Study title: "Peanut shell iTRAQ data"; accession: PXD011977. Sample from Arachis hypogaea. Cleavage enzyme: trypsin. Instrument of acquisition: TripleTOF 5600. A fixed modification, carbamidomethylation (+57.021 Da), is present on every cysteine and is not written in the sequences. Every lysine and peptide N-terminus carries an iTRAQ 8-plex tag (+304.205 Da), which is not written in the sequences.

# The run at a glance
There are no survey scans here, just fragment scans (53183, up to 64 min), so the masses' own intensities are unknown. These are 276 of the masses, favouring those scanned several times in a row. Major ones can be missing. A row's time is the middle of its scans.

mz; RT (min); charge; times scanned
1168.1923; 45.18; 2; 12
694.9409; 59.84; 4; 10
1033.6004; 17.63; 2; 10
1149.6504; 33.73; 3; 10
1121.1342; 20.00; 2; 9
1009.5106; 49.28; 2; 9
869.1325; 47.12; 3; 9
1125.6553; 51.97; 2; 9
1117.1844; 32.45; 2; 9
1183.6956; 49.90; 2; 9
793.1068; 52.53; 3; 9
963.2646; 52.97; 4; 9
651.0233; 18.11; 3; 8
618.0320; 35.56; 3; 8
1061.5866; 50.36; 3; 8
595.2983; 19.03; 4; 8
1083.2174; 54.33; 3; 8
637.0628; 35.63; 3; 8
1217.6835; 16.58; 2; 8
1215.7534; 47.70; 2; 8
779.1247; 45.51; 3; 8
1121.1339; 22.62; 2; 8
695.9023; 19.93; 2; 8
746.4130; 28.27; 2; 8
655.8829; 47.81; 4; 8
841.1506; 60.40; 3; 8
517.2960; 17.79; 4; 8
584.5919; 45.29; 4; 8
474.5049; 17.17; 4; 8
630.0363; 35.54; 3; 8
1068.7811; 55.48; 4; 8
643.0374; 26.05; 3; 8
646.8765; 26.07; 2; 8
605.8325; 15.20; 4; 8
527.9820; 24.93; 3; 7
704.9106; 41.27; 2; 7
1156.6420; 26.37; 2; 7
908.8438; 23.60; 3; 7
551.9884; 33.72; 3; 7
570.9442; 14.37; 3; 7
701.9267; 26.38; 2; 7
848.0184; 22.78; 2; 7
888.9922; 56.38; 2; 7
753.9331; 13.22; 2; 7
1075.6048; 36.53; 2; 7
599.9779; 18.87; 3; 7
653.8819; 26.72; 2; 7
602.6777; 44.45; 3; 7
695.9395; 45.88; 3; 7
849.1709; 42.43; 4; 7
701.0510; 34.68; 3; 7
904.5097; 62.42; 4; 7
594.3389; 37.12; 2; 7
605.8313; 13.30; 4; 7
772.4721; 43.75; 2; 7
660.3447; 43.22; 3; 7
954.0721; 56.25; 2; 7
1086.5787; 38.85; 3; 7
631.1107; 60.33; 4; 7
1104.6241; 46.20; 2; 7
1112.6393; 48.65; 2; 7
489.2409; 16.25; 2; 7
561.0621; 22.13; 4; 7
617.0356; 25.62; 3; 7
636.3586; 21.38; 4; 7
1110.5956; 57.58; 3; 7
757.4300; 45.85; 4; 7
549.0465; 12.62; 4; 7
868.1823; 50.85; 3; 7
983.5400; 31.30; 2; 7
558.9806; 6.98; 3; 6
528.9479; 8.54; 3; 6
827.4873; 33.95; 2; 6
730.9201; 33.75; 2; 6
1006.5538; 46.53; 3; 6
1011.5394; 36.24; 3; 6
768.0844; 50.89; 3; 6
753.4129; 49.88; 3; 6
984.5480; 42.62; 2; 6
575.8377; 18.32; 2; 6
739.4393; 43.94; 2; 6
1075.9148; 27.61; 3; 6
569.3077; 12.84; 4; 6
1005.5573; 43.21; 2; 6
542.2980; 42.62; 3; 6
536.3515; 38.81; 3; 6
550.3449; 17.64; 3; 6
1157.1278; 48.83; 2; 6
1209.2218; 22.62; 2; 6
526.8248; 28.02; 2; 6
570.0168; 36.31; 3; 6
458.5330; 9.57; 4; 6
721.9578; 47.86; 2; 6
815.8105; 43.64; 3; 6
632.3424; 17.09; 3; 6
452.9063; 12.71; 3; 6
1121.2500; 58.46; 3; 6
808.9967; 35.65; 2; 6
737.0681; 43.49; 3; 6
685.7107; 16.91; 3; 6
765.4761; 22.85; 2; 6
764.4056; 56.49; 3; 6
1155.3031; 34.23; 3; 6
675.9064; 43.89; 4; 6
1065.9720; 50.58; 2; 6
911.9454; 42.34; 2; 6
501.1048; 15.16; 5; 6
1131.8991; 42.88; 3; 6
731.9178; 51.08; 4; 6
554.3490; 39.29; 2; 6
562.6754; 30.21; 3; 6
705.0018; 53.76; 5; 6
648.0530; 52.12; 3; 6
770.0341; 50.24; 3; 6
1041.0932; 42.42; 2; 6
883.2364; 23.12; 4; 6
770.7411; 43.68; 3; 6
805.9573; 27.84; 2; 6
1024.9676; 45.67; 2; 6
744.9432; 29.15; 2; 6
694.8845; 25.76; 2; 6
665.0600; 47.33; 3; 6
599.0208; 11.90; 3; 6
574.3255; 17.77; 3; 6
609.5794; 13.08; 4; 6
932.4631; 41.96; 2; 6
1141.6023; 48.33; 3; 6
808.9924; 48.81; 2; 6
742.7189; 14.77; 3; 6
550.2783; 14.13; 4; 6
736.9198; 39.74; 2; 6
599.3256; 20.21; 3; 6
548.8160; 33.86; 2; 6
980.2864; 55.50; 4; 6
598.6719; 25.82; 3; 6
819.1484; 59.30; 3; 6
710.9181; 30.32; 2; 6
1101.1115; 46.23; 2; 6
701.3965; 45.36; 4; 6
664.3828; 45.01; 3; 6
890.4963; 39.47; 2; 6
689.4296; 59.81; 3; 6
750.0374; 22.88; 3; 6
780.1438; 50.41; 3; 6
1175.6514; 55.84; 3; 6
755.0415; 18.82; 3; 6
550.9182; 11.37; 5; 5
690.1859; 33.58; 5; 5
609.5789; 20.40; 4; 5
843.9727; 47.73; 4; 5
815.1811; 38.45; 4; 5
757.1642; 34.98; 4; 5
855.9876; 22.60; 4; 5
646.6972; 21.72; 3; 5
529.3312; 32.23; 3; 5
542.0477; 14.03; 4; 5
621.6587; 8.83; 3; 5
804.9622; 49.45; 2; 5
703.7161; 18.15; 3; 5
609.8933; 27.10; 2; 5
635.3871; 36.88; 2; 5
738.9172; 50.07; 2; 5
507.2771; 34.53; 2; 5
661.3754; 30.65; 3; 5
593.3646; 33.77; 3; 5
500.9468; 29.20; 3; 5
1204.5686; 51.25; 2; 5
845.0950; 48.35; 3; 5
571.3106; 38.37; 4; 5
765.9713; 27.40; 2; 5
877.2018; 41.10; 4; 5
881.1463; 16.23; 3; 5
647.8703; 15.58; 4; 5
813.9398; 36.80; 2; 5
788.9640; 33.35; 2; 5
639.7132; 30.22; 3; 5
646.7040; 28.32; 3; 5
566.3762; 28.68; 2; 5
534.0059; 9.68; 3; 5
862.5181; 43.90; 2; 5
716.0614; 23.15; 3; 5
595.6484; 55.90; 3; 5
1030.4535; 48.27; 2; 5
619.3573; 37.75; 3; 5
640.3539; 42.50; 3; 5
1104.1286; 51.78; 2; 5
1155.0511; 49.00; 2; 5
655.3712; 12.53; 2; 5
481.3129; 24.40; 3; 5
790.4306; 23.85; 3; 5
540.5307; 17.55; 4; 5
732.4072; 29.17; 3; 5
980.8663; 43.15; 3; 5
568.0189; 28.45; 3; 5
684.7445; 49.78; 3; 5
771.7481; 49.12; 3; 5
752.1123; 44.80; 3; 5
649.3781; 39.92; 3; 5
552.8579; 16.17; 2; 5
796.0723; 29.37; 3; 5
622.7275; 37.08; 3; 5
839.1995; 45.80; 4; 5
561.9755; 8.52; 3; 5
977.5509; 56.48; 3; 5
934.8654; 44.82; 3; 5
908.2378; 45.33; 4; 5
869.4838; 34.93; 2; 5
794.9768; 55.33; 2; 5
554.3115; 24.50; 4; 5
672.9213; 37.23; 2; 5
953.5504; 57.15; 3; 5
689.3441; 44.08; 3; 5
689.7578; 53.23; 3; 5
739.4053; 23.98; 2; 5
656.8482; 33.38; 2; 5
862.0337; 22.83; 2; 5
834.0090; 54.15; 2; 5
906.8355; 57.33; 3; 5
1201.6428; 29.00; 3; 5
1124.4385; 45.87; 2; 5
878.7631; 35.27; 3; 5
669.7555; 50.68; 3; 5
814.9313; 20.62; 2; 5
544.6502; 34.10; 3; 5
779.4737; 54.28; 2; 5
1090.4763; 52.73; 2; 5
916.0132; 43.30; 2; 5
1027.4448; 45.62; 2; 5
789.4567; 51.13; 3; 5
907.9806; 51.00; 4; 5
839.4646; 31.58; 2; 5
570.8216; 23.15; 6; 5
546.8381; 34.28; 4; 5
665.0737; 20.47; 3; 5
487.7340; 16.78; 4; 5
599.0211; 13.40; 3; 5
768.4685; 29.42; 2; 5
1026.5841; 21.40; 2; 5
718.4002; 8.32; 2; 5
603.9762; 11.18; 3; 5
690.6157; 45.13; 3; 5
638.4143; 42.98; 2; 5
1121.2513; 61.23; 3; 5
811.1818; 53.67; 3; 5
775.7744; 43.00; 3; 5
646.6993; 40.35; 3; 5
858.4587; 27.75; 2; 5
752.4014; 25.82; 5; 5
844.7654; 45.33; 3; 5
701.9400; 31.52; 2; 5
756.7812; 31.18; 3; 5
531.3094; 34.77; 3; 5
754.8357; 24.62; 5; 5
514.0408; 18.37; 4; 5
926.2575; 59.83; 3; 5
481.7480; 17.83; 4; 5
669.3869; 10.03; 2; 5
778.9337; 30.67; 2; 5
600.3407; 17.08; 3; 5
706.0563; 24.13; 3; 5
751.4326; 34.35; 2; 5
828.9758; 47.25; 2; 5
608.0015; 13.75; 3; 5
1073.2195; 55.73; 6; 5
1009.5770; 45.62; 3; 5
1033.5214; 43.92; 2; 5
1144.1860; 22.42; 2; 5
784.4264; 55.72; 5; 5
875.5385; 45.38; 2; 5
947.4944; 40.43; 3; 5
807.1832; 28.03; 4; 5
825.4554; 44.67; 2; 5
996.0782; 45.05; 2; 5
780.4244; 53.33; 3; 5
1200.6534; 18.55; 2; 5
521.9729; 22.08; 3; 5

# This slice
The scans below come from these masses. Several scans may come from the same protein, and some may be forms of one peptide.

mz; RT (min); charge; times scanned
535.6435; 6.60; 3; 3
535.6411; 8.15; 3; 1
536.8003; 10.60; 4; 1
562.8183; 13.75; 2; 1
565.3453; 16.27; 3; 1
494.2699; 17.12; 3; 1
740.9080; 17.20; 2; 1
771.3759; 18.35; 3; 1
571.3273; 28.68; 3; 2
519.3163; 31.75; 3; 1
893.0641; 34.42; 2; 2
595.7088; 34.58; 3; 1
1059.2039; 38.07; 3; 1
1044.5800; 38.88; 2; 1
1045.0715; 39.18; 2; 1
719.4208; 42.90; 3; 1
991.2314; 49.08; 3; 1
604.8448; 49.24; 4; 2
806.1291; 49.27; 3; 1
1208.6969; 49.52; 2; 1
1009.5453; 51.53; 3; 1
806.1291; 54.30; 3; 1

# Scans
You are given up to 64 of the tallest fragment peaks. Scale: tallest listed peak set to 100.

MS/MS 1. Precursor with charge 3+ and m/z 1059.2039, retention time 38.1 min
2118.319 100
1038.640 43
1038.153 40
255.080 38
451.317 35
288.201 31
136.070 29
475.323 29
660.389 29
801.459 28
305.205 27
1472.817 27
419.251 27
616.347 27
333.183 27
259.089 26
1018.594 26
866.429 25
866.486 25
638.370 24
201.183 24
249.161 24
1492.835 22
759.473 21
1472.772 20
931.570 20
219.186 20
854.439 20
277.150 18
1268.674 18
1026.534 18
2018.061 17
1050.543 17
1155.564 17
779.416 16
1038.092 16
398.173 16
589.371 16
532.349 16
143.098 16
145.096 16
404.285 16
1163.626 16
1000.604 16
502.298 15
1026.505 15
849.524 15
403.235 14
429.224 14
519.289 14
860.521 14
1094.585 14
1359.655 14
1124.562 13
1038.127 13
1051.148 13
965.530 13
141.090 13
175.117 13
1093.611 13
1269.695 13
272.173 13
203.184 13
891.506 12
Likeliest peptide: no peptide assigned

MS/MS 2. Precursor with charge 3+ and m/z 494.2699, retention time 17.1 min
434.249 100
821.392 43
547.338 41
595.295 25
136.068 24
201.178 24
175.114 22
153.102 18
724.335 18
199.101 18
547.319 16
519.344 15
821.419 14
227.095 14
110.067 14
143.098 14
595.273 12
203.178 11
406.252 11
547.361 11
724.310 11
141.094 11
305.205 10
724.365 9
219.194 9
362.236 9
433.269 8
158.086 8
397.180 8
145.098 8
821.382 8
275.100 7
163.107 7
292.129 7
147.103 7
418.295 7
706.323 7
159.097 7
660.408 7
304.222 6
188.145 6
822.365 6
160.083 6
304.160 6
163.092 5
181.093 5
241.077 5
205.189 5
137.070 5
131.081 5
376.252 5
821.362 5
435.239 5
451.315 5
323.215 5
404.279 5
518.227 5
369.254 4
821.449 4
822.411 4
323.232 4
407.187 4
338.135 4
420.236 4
Likeliest peptide: ELIPEYQER
Certainty: confident, 99%
Source protein: Citrate synthase (Ahy_B08g090967, A0A444Y174)
Peak annotations:
- y2 +ER, 304.16
- y4 +YQ, 595.27
- y5 +E, 724.34
- y6 +P, 821.38
- b1 +E, 434.25
- b2 +L, 547.34
- y5-H2O, 706.32
- a2, 519.34
- int(PEYQ), 518.23

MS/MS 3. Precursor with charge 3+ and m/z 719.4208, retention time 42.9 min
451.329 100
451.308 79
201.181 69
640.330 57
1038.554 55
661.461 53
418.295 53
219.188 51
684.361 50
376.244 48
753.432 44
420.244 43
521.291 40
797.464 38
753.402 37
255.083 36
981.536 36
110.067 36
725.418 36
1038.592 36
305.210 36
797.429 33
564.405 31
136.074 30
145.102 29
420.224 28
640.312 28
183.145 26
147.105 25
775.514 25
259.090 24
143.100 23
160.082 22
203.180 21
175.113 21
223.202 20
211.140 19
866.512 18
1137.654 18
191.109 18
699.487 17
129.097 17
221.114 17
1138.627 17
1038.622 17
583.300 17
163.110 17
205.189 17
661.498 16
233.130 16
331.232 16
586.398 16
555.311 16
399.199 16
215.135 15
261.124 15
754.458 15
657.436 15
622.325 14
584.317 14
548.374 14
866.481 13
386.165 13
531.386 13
Likeliest peptide: DYGLIDGVIMNPLK
Certainty: possible, 50%
Runners-up: DYGLLDGVIMNPLK [possible, 50%]
Source protein: ATP-dependent Clp protease proteolytic subunit (DS421_19g648760, A0A6B9V8I4)
Peak annotations under the best match:
- y1 +K, 451.33
- y2 +L, 564.41
- y3 +P, 661.46
- y3(2+), 331.23
- y4 +N, 775.51
- b1 +D, 420.24
- b2 +Y, 583.30
- b3 +G, 640.33
- b4 +L, 753.40
- b5 +I, 866.48
- b6 +D, 981.54
- b7 +G, 1038.55
- b3-H2O, 622.33
- a2, 555.31
- a4, 725.42
- Imm-Y, 136.07

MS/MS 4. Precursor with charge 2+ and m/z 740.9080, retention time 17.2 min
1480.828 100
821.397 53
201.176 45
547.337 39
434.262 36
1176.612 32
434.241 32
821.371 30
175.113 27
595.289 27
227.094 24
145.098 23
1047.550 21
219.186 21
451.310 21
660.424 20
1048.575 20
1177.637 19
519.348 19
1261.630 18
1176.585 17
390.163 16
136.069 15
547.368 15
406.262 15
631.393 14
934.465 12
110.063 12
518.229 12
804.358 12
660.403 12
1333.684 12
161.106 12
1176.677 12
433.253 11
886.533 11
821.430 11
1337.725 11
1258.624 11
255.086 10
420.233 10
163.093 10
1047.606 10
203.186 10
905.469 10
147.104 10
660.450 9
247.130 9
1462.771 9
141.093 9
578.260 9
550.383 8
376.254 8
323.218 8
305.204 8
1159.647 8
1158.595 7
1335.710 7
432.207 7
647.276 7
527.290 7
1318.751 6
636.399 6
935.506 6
Likeliest peptide: ELIPEYQER
Certainty: confident, 99%
Source protein: Citrate synthase (Ahy_B08g090967, A0A444Y174)
Peak annotations:
- y4, 595.29
- y6 +PE, 821.37
- y7 +I, 934.47
- y8 +L, 1047.55
- b1 +E, 434.26
- b2 +L, 547.34
- b3 +I, 660.42
- b5 +PE, 886.53
- b7 +YQ, 1177.64
- y4-NH3, 578.26
- y6-NH3, 804.36
- b7-H2O, 1159.65
- a1, 406.26
- a2, 519.35
- int(PEYQ), 518.23

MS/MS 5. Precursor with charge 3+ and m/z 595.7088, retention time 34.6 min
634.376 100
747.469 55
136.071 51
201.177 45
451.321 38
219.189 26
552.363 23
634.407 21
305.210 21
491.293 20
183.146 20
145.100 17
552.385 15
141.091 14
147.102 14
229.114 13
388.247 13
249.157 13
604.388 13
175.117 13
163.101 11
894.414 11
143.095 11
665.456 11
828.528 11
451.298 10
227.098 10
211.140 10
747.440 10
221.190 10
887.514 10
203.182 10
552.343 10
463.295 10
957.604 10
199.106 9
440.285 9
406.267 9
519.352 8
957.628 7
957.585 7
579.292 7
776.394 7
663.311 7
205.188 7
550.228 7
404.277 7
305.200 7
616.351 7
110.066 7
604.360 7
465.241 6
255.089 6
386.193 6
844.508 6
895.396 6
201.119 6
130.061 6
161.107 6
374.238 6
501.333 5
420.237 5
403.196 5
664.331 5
Likeliest peptide: TLDIPIYITK
Certainty: confident, 99%
Source protein: Coatomer subunit alpha (Ahy_A09g042704, A0A445BGN3)
Peak annotations:
- y1 +K, 451.32
- y2 +T, 552.36
- y3 +I, 665.46
- y4 +Y, 828.53
- b1 +T, 406.27
- b2 +L, 519.35
- b3 +D, 634.38
- b4 +I, 747.47
- b5 +P, 844.51
- b6 +I, 957.59
- b2-H2O, 501.33
- b3-H2O, 616.35
- int(IYIT), 491.29

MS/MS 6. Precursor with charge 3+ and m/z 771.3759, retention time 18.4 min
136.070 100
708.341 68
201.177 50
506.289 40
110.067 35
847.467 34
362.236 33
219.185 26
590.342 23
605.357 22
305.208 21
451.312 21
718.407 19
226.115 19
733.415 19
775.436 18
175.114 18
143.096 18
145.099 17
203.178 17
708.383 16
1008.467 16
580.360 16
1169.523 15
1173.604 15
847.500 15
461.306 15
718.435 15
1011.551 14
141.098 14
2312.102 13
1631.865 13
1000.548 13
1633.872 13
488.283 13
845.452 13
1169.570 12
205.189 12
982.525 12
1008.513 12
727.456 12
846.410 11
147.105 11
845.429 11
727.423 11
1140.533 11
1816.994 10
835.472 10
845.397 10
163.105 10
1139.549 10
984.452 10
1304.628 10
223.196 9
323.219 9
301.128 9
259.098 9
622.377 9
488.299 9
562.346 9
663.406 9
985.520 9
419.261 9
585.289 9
Likeliest peptide: GGSVQNYYMYHGGTNFGR
Certainty: confident, 99%
Source protein: Beta-galactosidase (Ahy_B08g089198, A0A444XXM2)
Peak annotations:
- y7, 708.34
- y8 +H, 845.40
- y9 +Y, 1008.47
- b1 +G, 362.24
- b2 +G, 419.26
- b3 +S, 506.29
- b4 +V, 605.36
- b5 +Q, 733.42
- b6 +N, 847.47
- b8 +YY, 1173.60
- b9 +M, 1304.63
- b3-H2O, 488.28
- p, 2312.10

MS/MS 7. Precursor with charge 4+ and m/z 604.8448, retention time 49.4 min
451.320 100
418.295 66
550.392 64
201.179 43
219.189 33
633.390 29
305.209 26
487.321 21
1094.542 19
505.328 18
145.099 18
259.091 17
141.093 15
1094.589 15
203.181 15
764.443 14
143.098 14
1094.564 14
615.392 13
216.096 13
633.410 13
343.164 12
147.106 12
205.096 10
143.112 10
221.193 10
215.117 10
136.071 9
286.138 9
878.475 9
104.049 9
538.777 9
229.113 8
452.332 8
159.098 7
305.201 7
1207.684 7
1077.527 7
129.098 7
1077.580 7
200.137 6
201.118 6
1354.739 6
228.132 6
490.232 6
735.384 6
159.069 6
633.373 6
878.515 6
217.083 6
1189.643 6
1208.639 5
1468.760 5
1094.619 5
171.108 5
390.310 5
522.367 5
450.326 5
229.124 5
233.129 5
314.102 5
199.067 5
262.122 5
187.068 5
Likeliest peptide: LSQMNTDLFGGIDAVVK
Certainty: confident, 99%
Source protein: Coatomer subunit alpha (Ahy_A09g042704, A0A445BGN3)
Peak annotations:
- y1 +K, 451.32
- y2 +V, 550.39
- b1 +L, 418.30
- b2 +S, 505.33
- b3 +Q, 633.39
- b4 +M, 764.44
- b5 +N, 878.48
- b7 +TD, 1094.54
- b11, 1468.76
- b2-H2O, 487.32
- b7-NH3, 1077.53
- int(FG), 205.10
- int(TD), 217.08
- int(FGG), 262.12
- int(GGID), 343.16

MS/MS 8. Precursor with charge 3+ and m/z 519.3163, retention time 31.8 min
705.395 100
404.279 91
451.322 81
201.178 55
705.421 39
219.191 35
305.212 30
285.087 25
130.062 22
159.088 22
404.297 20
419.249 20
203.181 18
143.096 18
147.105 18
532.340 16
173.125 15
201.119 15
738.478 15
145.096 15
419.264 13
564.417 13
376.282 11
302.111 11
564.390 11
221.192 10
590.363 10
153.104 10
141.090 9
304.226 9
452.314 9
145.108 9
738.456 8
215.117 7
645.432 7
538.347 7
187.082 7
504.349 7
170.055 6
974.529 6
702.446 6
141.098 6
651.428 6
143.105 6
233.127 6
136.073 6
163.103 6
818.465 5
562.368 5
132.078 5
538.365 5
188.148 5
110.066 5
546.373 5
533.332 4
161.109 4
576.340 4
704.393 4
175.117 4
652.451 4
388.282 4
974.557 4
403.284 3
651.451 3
Likeliest peptide: VWDISSLK
Certainty: confident, 99%
Source protein: Coatomer subunit alpha (Ahy_A09g042704, A0A445BGN3)
Peak annotations:
- y1 +K, 451.32
- y2 +L, 564.39
- y3 +S, 651.43
- y4 +S, 738.46
- b1 +V, 404.28
- b2 +W, 590.36
- b3 +D, 705.40
- b4 +I, 818.47
- b6-H2O, 974.53
- a1, 376.28
- a2, 562.37
- Imm-W, 159.09
- cleaved tag, 305.21

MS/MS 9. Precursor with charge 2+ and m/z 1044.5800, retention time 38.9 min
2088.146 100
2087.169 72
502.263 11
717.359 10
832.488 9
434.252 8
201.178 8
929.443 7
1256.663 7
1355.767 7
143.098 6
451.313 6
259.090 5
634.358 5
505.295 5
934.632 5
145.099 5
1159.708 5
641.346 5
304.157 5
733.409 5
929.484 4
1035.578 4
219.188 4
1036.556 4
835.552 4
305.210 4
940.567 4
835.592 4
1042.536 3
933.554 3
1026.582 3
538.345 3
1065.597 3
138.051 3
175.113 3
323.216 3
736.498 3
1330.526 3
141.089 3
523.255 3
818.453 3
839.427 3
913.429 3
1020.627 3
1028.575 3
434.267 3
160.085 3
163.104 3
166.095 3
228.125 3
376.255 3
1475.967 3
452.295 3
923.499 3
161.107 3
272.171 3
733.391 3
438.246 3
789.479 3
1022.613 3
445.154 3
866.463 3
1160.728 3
Likeliest peptide: EAEVVTLIPDVENAER
Certainty: confident, 99%
Source protein: DEUBAD domain-containing protein (Ahy_A08g039232, A0A445BW34)
Peak annotations:
- y2 +ER, 304.16
- y6, 717.36
- y8 +PD, 929.44
- y9 +I, 1042.54
- y11 +TL, 1256.66
- b1 +E, 434.25
- b2 +A, 505.30
- b4 +EV, 733.41
- b5 +V, 832.49
- b8 +TLI, 1159.71
- b7-H2O, 1028.58
- p-H2O(2+), 1035.58
- p, 2088.15

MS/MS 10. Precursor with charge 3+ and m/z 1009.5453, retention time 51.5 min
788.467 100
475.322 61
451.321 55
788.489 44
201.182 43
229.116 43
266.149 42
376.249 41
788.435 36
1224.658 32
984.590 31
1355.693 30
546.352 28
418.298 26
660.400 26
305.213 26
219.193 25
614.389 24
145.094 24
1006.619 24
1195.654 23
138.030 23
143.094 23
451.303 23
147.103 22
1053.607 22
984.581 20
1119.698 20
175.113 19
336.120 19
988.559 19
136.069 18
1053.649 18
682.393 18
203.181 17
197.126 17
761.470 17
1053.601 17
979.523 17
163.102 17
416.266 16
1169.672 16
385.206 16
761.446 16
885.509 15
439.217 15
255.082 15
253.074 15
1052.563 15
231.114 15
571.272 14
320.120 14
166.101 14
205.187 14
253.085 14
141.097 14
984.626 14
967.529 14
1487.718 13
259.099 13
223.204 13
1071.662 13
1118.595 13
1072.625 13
Likeliest peptide: AVANQPVSVAIDAMGYDMQFYK
Certainty: probable, 90%
Source protein: Vignain (Ahy_B03g068686, A0A445AAP1)
Peak annotations:
- y1 +K, 451.32
- y2 +Y, 614.39
- y3 +F, 761.45
- b1 +A, 376.25
- b2 +V, 475.32
- b3 +A, 546.35
- b4 +N, 660.40
- b5 +Q, 788.47
- b6 +P, 885.51
- b7 +V, 984.58
- b8-H2O, 1053.60
- int(GYD), 336.12
- cleaved tag, 305.21

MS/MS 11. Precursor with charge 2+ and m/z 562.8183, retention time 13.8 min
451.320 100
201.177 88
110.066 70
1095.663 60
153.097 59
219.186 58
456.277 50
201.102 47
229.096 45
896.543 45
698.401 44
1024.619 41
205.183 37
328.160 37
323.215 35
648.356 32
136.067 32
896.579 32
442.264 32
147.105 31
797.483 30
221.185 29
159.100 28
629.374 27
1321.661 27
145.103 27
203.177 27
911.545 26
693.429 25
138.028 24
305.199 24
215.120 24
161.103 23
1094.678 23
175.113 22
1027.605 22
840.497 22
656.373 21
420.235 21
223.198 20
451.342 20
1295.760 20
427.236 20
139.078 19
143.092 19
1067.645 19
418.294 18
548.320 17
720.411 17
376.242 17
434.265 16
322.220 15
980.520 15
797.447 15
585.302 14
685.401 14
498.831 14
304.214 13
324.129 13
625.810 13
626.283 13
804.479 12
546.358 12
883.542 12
Likeliest peptide: unassigned

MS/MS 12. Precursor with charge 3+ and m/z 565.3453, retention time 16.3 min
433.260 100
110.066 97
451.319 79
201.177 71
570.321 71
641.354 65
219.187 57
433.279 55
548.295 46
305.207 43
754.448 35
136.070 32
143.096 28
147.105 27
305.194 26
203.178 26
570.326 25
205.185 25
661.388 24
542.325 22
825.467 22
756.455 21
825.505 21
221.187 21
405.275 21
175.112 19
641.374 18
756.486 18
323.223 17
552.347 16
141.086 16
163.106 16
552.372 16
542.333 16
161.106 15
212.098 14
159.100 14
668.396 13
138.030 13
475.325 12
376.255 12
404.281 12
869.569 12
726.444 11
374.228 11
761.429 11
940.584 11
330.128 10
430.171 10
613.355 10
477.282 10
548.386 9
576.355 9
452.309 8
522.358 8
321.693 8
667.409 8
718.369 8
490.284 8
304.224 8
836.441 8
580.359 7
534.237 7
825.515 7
Likeliest peptide: QHALAIGFTK
Certainty: confident, 99%
Source protein: PUA domain-containing protein (Ahy_A07g034161, A0A445CB39)
Peak annotations:
- y1 +K, 451.32
- y2 +T, 552.37
- y4 +GF, 756.46
- y6 +AI, 940.58
- b1 +Q, 433.28
- b2 +H, 570.33
- b3 +A, 641.37
- b4 +L, 754.45
- b9-H2O(2+), 613.36
- a1, 405.28
- a2, 542.33

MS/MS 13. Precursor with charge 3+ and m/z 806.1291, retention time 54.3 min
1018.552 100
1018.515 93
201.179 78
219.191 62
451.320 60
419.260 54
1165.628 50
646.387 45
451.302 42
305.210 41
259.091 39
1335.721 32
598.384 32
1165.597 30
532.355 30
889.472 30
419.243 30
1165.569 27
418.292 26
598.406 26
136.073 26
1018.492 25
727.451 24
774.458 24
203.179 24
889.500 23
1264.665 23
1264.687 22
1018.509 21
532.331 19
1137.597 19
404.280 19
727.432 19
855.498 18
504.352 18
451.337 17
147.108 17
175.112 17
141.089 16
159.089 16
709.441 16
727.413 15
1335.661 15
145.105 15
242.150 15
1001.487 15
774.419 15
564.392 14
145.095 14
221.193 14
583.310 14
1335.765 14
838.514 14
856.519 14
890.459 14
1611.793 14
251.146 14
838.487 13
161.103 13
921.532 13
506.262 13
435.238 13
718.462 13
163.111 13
Likeliest peptide: NLNQDEFVALLQEFK
Certainty: confident, 99%
Source protein: magnesium-protoporphyrin IX monomethyl ester (oxidative) cyclase (Ahy_A06g028816, A0A445CRY0)
Peak annotations:
- y1 +K, 451.32
- y2 +F, 598.38
- y3 +E, 727.43
- y4 +Q, 855.50
- b1 +N, 419.26
- b2 +L, 532.33
- b3 +N, 646.39
- b5 +QD, 889.47
- b6 +E, 1018.51
- b7 +F, 1165.57
- b8 +V, 1264.67
- b9 +A, 1335.66
- y4-H2O(2+), 419.24
- b6-NH3, 1001.49
- a2, 504.35

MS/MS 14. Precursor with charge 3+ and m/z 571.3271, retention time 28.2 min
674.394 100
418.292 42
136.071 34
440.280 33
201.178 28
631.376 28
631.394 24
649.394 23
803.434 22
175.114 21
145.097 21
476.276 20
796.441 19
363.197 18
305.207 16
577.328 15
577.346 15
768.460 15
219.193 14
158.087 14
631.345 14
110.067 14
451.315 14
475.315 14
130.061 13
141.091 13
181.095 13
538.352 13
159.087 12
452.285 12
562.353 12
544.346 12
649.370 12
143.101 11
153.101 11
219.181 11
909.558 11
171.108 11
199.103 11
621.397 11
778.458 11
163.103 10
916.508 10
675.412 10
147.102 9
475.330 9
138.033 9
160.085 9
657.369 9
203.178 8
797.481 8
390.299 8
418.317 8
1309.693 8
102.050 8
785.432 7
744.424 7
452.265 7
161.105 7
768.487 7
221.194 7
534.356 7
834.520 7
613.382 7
Likeliest peptide: LGSSFLEPTISTR
Certainty: possible, 50%
Runners-up: IGSSFLEPTISTR [possible, 50%]
Source protein: CCR4-NOT transcription complex subunit (Ahy_A02g009473, A0A445EHC9)
Peak annotations under the best match:
- y3 +STR, 363.20
- y4 +I, 476.28
- y5 +T, 577.33
- y6 +P, 674.39
- y7 +E, 803.43
- y8 +L, 916.51
- b1 +L, 418.29
- b2 +G, 475.32
- b3 +S, 562.35
- b4 +S, 649.39
- b5 +F, 796.44
- y6-NH3, 657.37
- b3-H2O, 544.35
- b4-H2O, 631.38
- a1, 390.30
- a3, 534.36

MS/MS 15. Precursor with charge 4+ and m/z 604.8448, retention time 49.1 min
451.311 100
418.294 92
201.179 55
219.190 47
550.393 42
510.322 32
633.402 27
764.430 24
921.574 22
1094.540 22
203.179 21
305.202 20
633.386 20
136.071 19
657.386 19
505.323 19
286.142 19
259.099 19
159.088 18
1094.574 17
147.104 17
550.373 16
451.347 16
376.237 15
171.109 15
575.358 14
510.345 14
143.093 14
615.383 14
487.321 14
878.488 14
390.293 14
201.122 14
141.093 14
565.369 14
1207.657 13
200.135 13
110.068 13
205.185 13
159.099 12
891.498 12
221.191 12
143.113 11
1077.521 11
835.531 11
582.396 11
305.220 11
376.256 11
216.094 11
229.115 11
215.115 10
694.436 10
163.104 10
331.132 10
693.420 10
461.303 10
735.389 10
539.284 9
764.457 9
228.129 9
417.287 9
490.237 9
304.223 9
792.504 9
Same precursor as scan 7 and at about the same time. The peaks in common include scan 7's b1, b2, b3, b4, b5, b7, y1 and y2.
Likeliest peptide: LSQMNTDLFGGIDAVVK
Certainty: confident, 99%
Source protein: Coatomer subunit alpha (Ahy_A09g042704, A0A445BGN3)
Peak annotations:
- y1 +K, 451.31
- y2 +V, 550.39
- y5 +DAV, 835.53
- b1 +L, 418.29
- b2 +S, 505.32
- b3 +Q, 633.39
- b4 +M, 764.43
- b5 +N, 878.49
- b7 +TD, 1094.54
- b2-H2O, 487.32
- b3-H2O, 615.38
- b7-NH3, 1077.52

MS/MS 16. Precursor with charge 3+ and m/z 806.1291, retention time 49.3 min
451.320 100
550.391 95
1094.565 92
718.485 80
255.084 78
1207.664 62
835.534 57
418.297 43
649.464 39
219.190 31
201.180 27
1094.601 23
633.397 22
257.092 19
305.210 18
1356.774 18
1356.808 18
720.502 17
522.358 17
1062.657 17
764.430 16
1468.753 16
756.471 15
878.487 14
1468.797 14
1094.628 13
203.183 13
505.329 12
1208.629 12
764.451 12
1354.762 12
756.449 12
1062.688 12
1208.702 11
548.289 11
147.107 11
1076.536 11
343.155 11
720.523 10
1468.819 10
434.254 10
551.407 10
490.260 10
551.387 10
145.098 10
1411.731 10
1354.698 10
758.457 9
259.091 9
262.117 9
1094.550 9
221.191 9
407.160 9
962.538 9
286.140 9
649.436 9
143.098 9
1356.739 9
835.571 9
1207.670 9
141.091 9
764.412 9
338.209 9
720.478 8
Same neutral mass as scan 7, at another charge and at about the same time. Shared peaks include scan 7's b2, b3, b4, b5, b7, b11, y1 and y2.
Likeliest peptide: LSQMNTDLFGGIDAVVK
Certainty: confident, 99%
Source protein: Coatomer subunit alpha (Ahy_A09g042704, A0A445BGN3)
Peak annotations:
- y1 +K, 451.32
- y2 +V, 550.39
- y3 +V, 649.46
- y4 +A, 720.50
- y5 +D, 835.53
- y8 +GGI, 1062.66
- b1 +L, 418.30
- b2 +S, 505.33
- b3 +Q, 633.40
- b4 +M, 764.43
- b5 +N, 878.49
- b7 +TD, 1094.55
- b9 +LF, 1354.70
- b10 +G, 1411.73
- b11 +G, 1468.75
- b7-H2O, 1076.54
- int(GID), 286.14

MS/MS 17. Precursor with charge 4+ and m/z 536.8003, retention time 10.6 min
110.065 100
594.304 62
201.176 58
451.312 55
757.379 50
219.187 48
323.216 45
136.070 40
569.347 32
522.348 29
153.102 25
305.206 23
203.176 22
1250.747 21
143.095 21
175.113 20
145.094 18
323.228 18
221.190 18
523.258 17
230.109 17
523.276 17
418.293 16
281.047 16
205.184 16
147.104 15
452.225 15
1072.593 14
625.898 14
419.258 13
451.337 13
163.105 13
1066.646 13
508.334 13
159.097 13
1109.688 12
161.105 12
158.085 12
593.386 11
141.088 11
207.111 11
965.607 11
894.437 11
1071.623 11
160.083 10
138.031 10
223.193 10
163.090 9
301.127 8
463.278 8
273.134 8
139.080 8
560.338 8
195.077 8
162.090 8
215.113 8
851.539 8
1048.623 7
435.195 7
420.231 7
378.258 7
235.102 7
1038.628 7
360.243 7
Likeliest peptide: NKNTALHYAAGYGR
Certainty: confident, 99%
Source protein: Ankyrin repeat domain-containing protein 2B (DS421_19g635340, A0A6B9V2M1)
Peak annotations:
- y4, 452.23
- y5 +A, 523.26
- y6 +A, 594.30
- y8 +HY, 894.44
- b1 +N, 419.26
- b2 +K, 851.54
- b3 +N, 965.61
- b4 +T, 1066.65
- b5(2+) +A, 569.35
- b6 +L, 1250.75
- b6(2+), 625.90
- b7(3+) +H, 463.28
- y2-NH3, 215.11
- y4-NH3, 435.20
- b4-H2O, 1048.62
- b5-H2O(2+), 560.34
- p(2+), 1072.59

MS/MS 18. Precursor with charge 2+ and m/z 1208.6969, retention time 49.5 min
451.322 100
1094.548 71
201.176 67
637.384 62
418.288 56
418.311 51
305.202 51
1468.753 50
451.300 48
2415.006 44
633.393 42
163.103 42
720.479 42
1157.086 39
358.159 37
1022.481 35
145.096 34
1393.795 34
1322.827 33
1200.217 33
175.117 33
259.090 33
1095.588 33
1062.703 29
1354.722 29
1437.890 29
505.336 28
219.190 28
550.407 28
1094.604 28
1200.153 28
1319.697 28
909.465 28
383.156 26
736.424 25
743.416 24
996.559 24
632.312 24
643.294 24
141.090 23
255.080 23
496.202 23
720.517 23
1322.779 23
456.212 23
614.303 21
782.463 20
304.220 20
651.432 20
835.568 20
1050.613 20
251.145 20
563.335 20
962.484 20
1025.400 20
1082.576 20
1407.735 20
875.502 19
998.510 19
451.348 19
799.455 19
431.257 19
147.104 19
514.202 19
The same neutral mass as scan 16, in a different charge state and at about the same time. Shared peaks include that scan's b2, b3, b7, b9, b11 and y1.
Likeliest peptide: LSQMNTDLFGGIDAVVK
Certainty: probable, 90%
Source protein: Coatomer subunit alpha (Ahy_A09g042704, A0A445BGN3)
Peak annotations:
- y1 +K, 451.32
- y4 +AVV, 720.48
- y10, 1322.78
- b2 +LS, 505.34
- b3 +Q, 633.39
- b7, 1094.55
- b9 +LF, 1354.72
- b11 +GG, 1468.75
- b6-NH3, 962.48
- p-NH3(2+), 1200.15

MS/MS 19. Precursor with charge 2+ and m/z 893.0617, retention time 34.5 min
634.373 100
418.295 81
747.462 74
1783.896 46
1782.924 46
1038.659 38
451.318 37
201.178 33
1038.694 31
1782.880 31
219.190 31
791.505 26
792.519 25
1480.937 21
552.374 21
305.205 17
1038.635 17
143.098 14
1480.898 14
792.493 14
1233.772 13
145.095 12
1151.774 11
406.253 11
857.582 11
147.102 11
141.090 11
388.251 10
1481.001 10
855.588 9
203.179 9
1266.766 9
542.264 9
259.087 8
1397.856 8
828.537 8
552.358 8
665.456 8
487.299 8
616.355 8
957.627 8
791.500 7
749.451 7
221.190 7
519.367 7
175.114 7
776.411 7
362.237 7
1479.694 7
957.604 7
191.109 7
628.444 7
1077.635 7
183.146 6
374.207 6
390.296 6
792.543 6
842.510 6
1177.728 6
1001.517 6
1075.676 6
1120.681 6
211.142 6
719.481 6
Same neutral mass as scan 5, at another charge and at about the same time. Shared peaks include scan 5's b3, b4, b6, y1, y2 and y3.
Likeliest peptide: TLDIPIYITK
Certainty: confident, 99%
Source protein: Coatomer subunit alpha (Ahy_A09g042704, A0A445BGN3)
Peak annotations:
- y1 +K, 451.32
- y2 +T, 552.36
- y3 +I, 665.46
- y6 +PIY, 1038.66
- y8 +DI, 1266.77
- b1 +T, 406.25
- b3 +LD, 634.37
- b4 +I, 747.46
- b6 +PI, 957.60
- b3-H2O, 616.36
- int(PIY), 374.21

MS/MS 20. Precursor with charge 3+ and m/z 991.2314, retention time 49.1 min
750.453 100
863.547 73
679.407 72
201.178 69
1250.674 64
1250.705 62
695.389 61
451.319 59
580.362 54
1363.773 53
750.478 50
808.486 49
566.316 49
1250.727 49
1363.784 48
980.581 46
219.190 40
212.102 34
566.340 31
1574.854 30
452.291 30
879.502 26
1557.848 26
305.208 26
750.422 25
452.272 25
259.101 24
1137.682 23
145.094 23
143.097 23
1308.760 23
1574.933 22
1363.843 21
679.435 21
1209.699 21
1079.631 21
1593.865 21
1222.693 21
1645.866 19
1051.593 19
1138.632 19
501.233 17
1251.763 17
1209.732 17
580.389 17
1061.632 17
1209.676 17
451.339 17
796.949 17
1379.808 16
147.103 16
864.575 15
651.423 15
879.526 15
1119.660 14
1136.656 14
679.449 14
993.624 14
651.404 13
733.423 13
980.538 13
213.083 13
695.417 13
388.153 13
Likeliest peptide: FNLALESGNIQTAVASATAIDEK
Certainty: confident, 99%
Source protein: Coatomer subunit alpha (Ahy_A09g042704, A0A445BGN3)
Peak annotations:
- y1 +K, 451.32
- y2 +E, 580.36
- y3 +D, 695.39
- y4 +I, 808.49
- y5 +A, 879.50
- y6 +T, 980.54
- y7 +A, 1051.59
- y8 +S, 1138.63
- y9 +A, 1209.68
- b2 +FN, 566.32
- b3 +L, 679.41
- b4 +A, 750.45
- b9, 1250.67
- b10 +I, 1363.77
- b4-NH3, 733.42
- b12-H2O, 1574.85
- b13-H2O, 1645.87
- a3, 651.40

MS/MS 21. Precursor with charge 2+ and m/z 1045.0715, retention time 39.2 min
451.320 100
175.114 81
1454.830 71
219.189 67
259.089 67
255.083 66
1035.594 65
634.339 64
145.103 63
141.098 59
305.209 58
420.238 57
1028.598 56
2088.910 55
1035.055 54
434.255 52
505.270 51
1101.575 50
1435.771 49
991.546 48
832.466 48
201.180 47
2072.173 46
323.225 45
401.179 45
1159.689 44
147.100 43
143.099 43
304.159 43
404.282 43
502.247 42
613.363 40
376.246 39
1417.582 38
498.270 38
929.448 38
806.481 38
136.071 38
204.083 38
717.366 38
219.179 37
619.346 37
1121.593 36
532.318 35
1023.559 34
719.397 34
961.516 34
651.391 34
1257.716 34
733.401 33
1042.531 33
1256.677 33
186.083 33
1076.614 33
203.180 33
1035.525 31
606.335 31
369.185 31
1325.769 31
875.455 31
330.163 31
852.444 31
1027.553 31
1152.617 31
Likeliest peptide: EAEVVTLIPDVENAER isolated at M+1
Certainty: confident, 99%
Source protein: DEUBAD domain-containing protein (Ahy_A08g039232, A0A445BW34)
Peak annotations:
- y2 +ER, 304.16
- y6, 717.37
- y8 +PD, 929.45
- y9 +I, 1042.53
- b1 +E, 434.26
- b3 +AE, 634.34
- b4 +V, 733.40
- b5 +V, 832.47
- b8 +TLI, 1159.69
- b7-H2O, 1028.60
- a3, 606.34

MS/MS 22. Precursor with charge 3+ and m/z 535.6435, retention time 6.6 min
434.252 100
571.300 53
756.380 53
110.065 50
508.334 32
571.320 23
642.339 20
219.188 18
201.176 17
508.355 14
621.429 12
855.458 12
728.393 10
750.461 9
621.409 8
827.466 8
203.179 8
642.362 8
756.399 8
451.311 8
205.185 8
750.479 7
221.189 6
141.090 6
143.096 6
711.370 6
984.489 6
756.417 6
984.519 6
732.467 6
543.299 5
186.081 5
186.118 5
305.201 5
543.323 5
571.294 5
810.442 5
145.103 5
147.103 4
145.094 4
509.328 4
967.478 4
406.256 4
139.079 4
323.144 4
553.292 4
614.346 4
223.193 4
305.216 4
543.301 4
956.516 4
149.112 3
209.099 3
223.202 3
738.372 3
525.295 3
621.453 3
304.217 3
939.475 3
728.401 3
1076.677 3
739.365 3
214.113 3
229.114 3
Likeliest peptide: EHANVELGK
Certainty: confident, 99%
Source protein: Citrate synthase (Ahy_B08g090967, A0A444Y174)
Peak annotations:
- y1 +K, 451.31
- y2 +G, 508.33
- y3 +L, 621.43
- y4 +E, 750.46
- b1 +E, 434.25
- b2 +H, 571.32
- b3 +A, 642.36
- b4 +N, 756.40
- b5 +V, 855.46
- b6 +E, 984.52
- y4-H2O, 732.47
- b4-H2O, 738.37
- b4-NH3, 739.37
- b6-NH3, 967.48
- a1, 406.26
- a2, 543.32
- a3, 614.35
- a4, 728.40
- a5, 827.47
- a6, 956.52
- int(HAN), 323.14
- cleaved tag, 305.22

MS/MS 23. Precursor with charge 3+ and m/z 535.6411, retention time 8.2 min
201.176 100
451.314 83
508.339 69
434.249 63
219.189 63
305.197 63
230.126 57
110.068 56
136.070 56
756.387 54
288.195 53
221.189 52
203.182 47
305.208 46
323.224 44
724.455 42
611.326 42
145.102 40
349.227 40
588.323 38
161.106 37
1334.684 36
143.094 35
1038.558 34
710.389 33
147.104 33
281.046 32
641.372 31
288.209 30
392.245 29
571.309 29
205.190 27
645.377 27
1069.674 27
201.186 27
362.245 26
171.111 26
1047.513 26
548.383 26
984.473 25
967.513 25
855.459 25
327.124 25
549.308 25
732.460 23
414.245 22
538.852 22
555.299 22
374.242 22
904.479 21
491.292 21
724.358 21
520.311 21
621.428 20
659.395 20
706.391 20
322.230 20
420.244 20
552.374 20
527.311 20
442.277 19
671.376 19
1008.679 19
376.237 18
Same precursor as scan 22, but 2 min later. Shared peaks include scan 22's b1, b2, b4, b5, y1, y2 and y3.
Likeliest peptide: EHANVELGK
Certainty: confident, 99%
Source protein: Citrate synthase (Ahy_B08g090967, A0A444Y174)
Peak annotations:
- y1 +K, 451.31
- y2 +G, 508.34
- y3 +L, 621.43
- b1 +E, 434.25
- b2 +H, 571.31
- b4 +AN, 756.39
- b5 +V, 855.46
- b7(2+) +EL, 549.31
- y4-H2O, 732.46
- Imm-H, 110.07
- cleaved tag, 305.21

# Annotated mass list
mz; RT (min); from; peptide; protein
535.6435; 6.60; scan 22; EHANVELGK; Citrate synthase (A0A444Y174)
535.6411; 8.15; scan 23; EHANVELGK; Citrate synthase (A0A444Y174)
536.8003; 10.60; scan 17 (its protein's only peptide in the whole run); NKNTALHYAAGYGR; Ankyrin repeat domain-containing protein 2B (A0A6B9V2M1) (rests on one peptide)
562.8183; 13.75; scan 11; unlabelled; -
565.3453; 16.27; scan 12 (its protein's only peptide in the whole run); QHALAIGFTK; PUA domain-containing protein (A0A445CB39) (rests on one peptide)
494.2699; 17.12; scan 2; ELIPEYQER; Citrate synthase (A0A444Y174)
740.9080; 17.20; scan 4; ELIPEYQER; Citrate synthase (A0A444Y174)
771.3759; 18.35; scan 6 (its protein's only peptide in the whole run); GGSVQNYYMYHGGTNFGR; Beta-galactosidase (A0A444XXM2) (rests on one peptide)
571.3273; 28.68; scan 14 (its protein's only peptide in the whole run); LGSSFLEPTISTR (I or L uncertain); CCR4-NOT transcription complex subunit (A0A445EHC9) (rests on one peptide)
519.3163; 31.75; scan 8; VWDISSLK; Coatomer subunit alpha (A0A445BGN3)
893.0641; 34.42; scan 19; TLDIPIYITK; Coatomer subunit alpha (A0A445BGN3)
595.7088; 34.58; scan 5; TLDIPIYITK; Coatomer subunit alpha (A0A445BGN3)
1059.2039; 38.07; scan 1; unlabelled; -
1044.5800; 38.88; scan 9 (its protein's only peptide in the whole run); EAEVVTLIPDVENAER; DEUBAD domain-containing protein (A0A445BW34) (rests on one peptide)
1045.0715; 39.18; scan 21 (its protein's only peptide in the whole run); EAEVVTLIPDVENAER isolated at M+1; DEUBAD domain-containing protein (A0A445BW34) (rests on one peptide)
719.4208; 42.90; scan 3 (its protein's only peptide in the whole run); DYGLIDGVIMNPLK (I or L uncertain); ATP-dependent Clp protease proteolytic subunit (A0A6B9V8I4) (rests on one peptide)
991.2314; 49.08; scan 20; FNLALESGNIQTAVASATAIDEK; Coatomer subunit alpha (A0A445BGN3)
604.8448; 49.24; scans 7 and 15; LSQMNTDLFGGIDAVVK; Coatomer subunit alpha (A0A445BGN3)
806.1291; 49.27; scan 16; LSQMNTDLFGGIDAVVK; Coatomer subunit alpha (A0A445BGN3)
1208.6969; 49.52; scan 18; LSQMNTDLFGGIDAVVK; Coatomer subunit alpha (A0A445BGN3)
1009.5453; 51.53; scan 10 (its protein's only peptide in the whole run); AVANQPVSVAIDAMGYDMQFYK; Vignain (A0A445AAP1) (rests on one peptide)
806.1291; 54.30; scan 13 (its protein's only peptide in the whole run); NLNQDEFVALLQEFK; magnesium-protoporphyrin IX monomethyl ester (oxidative) cyclase (A0A445CRY0) (rests on one peptide)

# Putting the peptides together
- Scans 2, 4, 22 and 23: 2 peptides of Citrate synthase (Ahy_B08g090967, A0A444Y174). These scans cover residues 46-54 and 61-69 of its 470 residues.
- Scans 5, 7, 8, 15, 16, 18, 19 and 20: 4 peptides of Coatomer subunit alpha (Ahy_A09g042704, A0A445BGN3). These scans cover residues 161-168, 181-197, 564-573 and 650-672 of its 1217 residues.